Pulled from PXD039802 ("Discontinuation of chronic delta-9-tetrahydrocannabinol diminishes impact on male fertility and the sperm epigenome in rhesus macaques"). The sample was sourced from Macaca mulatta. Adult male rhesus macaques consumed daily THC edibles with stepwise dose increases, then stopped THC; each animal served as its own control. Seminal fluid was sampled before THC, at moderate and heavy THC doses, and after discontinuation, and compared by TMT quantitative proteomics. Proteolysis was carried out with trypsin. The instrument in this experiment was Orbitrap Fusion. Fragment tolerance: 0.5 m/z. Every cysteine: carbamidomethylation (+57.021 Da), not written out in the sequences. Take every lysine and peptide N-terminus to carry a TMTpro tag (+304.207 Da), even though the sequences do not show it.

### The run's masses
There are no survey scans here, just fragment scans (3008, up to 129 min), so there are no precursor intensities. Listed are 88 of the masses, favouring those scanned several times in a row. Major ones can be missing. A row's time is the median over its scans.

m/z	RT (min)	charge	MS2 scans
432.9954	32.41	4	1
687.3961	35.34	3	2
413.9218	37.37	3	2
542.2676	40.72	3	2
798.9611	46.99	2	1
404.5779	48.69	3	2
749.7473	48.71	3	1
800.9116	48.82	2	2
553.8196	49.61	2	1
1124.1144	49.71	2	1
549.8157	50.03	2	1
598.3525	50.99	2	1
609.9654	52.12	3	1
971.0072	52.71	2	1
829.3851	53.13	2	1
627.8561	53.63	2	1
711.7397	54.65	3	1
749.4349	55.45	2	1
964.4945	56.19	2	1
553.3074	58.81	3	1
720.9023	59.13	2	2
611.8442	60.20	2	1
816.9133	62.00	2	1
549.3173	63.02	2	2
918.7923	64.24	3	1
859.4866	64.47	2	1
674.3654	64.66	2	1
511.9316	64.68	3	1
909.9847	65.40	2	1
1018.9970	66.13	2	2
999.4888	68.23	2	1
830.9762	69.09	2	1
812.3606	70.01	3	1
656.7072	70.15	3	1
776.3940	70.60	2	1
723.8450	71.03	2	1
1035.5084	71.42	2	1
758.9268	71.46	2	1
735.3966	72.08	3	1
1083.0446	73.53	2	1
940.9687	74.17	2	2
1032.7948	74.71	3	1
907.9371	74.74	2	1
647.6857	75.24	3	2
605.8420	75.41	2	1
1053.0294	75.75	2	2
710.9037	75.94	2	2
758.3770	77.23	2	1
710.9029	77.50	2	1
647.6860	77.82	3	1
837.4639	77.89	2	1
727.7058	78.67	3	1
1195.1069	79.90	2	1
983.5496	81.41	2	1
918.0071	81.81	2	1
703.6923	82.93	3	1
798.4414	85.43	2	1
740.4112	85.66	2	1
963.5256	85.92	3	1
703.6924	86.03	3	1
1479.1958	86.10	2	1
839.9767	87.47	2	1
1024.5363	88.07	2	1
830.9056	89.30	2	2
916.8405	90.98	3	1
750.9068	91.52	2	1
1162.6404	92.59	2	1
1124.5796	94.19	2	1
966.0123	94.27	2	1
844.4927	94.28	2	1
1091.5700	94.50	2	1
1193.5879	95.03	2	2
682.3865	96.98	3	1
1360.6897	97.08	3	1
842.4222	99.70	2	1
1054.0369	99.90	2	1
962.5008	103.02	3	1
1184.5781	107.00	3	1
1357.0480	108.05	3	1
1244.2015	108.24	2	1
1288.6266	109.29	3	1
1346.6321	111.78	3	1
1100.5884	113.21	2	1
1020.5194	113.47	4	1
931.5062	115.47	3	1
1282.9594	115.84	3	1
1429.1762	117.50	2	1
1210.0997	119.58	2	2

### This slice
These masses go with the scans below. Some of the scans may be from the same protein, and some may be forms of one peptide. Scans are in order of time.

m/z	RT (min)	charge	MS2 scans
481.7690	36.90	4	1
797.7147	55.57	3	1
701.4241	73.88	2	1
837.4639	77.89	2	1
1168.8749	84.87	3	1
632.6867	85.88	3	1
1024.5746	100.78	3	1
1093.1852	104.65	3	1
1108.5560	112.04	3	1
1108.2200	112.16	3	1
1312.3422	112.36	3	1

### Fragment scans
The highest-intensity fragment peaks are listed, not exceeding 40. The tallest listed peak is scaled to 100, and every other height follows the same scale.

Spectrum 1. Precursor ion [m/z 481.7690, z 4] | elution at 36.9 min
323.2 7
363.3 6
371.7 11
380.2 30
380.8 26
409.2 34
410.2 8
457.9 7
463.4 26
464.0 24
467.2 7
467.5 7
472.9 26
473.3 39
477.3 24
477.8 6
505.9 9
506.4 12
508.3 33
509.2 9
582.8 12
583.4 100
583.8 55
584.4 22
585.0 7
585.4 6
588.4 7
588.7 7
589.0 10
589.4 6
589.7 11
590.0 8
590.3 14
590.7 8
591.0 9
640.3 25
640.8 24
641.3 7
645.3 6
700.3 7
Labelled peaks:
409.2	y3 +YAR
508.3	y4 +V
645.3	y5 +H
323.2	y5^2+
380.2	y6^2+ +N
583.4	b5^2+
640.3	b6^2+ +N
473.3	b7^3+ +H
410.2	y3 13C
509.2	y4 13C
ID: SKEPDNHVYAR (99%)
Protein: Glutathione hydrolase (LOC700936, A0A5F7ZVA7)

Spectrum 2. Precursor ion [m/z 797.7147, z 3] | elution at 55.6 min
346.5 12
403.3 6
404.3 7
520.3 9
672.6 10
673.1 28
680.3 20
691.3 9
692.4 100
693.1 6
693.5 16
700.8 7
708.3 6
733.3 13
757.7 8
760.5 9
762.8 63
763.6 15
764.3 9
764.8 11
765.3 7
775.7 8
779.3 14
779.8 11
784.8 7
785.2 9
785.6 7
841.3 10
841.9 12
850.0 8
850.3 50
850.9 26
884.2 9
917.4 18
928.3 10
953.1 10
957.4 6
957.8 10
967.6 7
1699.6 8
Labelled peaks:
692.4	y4
403.3	y5^2+ +L
520.3	b2 +SQ
680.3	b3 +C
1699.6	b12
850.3	b12^2+
917.4	y6-NH3
760.5	b4-NH3
784.8	b11-H2O^2+
841.3	b12-H2O^2+
ID: SQCPDGSTCCELPSGK (90%)
Protein: Progranulin (GRN, F7HAN1)

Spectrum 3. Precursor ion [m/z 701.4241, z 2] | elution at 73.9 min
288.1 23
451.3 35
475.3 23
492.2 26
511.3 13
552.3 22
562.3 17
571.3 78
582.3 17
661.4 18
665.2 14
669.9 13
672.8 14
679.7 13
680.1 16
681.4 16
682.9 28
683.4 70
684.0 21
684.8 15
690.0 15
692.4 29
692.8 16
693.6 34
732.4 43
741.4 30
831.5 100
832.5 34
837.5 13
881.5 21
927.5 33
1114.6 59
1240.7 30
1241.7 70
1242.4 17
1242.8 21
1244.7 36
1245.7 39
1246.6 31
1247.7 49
Labelled peaks:
288.1	y2 +IR
571.3	y5 +PGE
741.4	y7 +AV
927.5	y9 +SV
475.3	b2 +GL
562.3	b3 +S
661.4	b4 +V
732.4	b5 +A
831.5	b6 +V
1114.6	b9 +PGE
692.4	precursor-H2O^2+
832.5	b6 13C
ID: GLSVAVPGEIR (99%)
Protein: Glutathione hydrolase (LOC700936, A0A5F7ZVA7)

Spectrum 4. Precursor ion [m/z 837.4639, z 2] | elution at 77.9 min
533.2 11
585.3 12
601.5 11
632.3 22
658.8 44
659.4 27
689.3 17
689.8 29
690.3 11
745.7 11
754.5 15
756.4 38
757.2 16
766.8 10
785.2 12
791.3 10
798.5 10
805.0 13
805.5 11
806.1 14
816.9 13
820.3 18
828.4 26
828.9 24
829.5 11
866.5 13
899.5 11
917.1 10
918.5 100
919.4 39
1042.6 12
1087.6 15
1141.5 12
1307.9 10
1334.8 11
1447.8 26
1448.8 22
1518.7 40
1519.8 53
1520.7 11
Labelled peaks:
659.4	y6
756.4	y7 +P
1042.6	y10 +SAQ
1141.5	y11 +V
533.2	b2 +EV
632.3	b3 +V
918.5	b6 +SAQ
1334.8	b10
1447.8	b11 +L
1518.7	b12 +A
866.5	y8-H2O
828.4	precursor-H2O^2+
757.2	y7 13C
919.4	b6 13C
1448.8	b11 13C
ID: EVVSAQPATFLAH (99%)
Protein: Progranulin (GRN, F7HAN1)

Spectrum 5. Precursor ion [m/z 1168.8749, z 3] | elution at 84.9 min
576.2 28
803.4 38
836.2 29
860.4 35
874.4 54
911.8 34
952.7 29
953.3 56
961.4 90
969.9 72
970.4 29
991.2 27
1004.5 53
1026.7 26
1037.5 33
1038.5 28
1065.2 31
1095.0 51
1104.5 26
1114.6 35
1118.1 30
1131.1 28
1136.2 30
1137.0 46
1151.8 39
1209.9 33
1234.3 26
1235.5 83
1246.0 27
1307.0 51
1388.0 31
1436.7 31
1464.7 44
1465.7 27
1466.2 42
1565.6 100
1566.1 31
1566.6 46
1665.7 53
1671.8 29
Labelled peaks:
576.2	y4
803.4	y6 +NL
874.4	y7 +A
1037.5	y8 +Y
969.9	y17^2+
1004.5	b7
1235.5	b9 +CA
1565.6	b12 +SNE
961.4	b15^2+ +PVC
1234.3	b21^2+
1464.7	b25^2+
1665.7	b28^2+ +CQL
1436.7	b11 or y25^2+
ID: AQAGLCVCASNEPVCGSDANTYANLCQLR isolated at M+1 (65%); AQAGLCVCASNEPVCGSDAN[Deamidated]TYANLCQLR (20%); other (15%)
Either deamidation, or the instrument picked a heavier isotope.
Protein: Serine protease HTRA1 (HTRA1, H9FX91)

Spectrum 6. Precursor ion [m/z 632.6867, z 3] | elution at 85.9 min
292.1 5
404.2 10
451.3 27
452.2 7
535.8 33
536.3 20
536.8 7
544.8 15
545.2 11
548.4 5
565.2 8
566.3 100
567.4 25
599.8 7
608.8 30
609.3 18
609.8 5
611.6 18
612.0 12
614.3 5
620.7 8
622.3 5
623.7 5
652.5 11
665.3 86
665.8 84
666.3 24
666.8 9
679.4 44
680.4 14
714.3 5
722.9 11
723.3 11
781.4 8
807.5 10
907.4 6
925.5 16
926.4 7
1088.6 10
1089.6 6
Labelled peaks: no ion series assigned
ID: none found

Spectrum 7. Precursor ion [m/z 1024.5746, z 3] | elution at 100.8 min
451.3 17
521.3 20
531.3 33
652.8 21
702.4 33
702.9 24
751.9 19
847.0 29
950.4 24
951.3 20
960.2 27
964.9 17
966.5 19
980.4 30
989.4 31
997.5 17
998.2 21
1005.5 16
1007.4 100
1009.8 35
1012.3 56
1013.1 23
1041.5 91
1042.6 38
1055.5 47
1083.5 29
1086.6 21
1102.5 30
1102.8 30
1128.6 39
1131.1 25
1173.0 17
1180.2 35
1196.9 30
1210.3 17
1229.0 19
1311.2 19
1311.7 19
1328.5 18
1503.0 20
Labelled peaks:
451.3	y1 +K
1041.5	y6
521.3	y6^2+
531.3	b2 +LI
652.8	b9^2+
1503.0	b11 +VV
751.9	b11^2+
1311.2	b21^2+
1007.4	b16-H2O^2+
1055.5	b17-H2O^2+
1042.6	y6 13C
ID: LIEESAIDEVVVTNTIPHEVQK (60%); other (40%)
Protein: Phosphoribosyl pyrophosphate synthase-associated protein 2 (PRPSAP2, A0A5F8ALD5), if the peptide is right

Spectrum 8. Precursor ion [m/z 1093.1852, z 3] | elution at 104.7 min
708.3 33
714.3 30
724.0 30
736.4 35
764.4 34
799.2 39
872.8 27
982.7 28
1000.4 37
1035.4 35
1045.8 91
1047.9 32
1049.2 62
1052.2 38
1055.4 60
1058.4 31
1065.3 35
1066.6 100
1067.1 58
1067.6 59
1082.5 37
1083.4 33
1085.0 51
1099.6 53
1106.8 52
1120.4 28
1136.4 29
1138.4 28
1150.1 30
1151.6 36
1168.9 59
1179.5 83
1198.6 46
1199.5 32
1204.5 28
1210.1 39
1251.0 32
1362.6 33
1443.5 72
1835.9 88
Labelled peaks: no ion series assigned
ID: unidentified

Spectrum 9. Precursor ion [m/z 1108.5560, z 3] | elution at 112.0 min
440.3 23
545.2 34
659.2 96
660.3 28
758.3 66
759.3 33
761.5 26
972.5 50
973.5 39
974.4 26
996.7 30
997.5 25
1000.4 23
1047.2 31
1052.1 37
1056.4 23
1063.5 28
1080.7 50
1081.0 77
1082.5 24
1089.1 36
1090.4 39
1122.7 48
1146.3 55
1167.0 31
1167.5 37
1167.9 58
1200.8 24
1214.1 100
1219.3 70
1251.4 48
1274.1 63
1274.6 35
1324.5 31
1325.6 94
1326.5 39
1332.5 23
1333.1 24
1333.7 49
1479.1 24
Labelled peaks:
545.2	y5
659.2	y6 +N
758.3	y7 +V
972.5	y9 +TI
1056.4	y20^2+
1325.6	b9
1333.1	b22^2+
1167.0	b19-H2O^2+
1274.1	b21-H2O^2+
660.3	y6 13C
759.3	y7 13C
973.5	y9 13C
1326.5	b9 13C
ID: EDCTSVTDLPNAFDGPITITIVNPDGTR isolated at M+1 (85%); other (15%)
Protein: CD44 antigen (CD44, F6ZDZ8)

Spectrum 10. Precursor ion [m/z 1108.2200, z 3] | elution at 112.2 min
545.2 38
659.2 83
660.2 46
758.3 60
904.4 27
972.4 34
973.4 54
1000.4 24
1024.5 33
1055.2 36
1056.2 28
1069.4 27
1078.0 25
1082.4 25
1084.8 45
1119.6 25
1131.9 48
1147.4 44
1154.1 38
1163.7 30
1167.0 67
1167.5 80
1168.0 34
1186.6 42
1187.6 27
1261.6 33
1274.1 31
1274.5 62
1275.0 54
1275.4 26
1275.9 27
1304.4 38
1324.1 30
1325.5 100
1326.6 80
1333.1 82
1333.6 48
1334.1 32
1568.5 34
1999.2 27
Labelled peaks:
545.2	y5
659.2	y6 +N
758.3	y7 +V
972.4	y9 +TI
1186.6	y11 +TI
1325.5	b9
1119.6	b18^2+
1333.1	b22^2+
1167.0	b19-H2O^2+
1274.1	b21-H2O^2+
1069.4	a7 or b17^2+
660.2	y6 13C
1187.6	y11 13C
1326.6	b9 13C
ID: EDCTSVTDLPNAFDGPITITIVNPDGTR (90%)
Protein: CD44 antigen (CD44, F6ZDZ8)

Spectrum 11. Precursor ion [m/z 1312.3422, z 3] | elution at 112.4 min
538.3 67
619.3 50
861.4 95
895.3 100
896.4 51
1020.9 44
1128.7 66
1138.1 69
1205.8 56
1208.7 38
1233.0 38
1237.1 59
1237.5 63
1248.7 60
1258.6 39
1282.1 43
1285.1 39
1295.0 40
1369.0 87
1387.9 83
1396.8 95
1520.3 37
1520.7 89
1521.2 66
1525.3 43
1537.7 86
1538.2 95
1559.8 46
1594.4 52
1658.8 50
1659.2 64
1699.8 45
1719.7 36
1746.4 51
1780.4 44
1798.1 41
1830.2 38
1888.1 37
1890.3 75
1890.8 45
Labelled peaks:
538.3	y4
895.3	y7 +LED
1396.8	y25^2+
1537.7	y28^2+ +PAL
1780.4	y32^2+
619.3	b3 +AQD
861.4	b5 +EI
1237.1	b21^2+
1285.1	b22^2+ +P
1520.7	b26^2+
896.4	y7 13C
ID: AQDEIPALSVSRPQTGLSFLGPEPEDLEDLYSR isolated at M+1 (25%); AQDEIPALSVSRPQ[Deamidated]TGLSFLGPEPEDLEDLYSR (5%); other (70%)
Protein: 26S proteasome regulatory subunit 6B (PSMC4, F7HIL8), if the peptide is right

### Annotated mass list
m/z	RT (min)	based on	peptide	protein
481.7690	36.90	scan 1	SKEPDNHVYAR	Glutathione hydrolase (A0A5F7ZVA7)
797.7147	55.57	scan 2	SQCPDGSTCCELPSGK	GRN
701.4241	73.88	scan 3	GLSVAVPGEIR	Glutathione hydrolase (A0A5F7ZVA7)
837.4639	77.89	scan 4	EVVSAQPATFLAH	GRN
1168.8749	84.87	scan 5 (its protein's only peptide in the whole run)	AQAGLCVCASNEPVCGSDANTYANLCQLR isolated at M+1 (uncertain)	HTRA1 (rests on one peptide)
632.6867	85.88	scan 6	unknown	-
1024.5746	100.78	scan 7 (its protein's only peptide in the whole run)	LIEESAIDEVVVTNTIPHEVQK (uncertain)	PRPSAP2, if the peptide is right (rests on one peptide)
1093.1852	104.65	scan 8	unknown	-
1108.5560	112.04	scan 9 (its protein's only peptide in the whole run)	EDCTSVTDLPNAFDGPITITIVNPDGTR isolated at M+1	CD44 (rests on one peptide)
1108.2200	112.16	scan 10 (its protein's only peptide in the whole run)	EDCTSVTDLPNAFDGPITITIVNPDGTR	CD44 (rests on one peptide)
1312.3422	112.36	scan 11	AQDEIPALSVSRPQTGLSFLGPEPEDLEDLYSR isolated at M+1 (only a guess)	PSMC4, if the peptide is right

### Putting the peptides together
- Scans 1 and 3: 2 peptides of Glutathione hydrolase (LOC700936, A0A5F7ZVA7). These scans cover residues 25-35 and 124-134 of its 564 residues.
- Scans 2 and 4: 2 peptides of Progranulin (GRN, F7HAN1). These scans cover residues 213-228 and 498-510 of its 593 residues.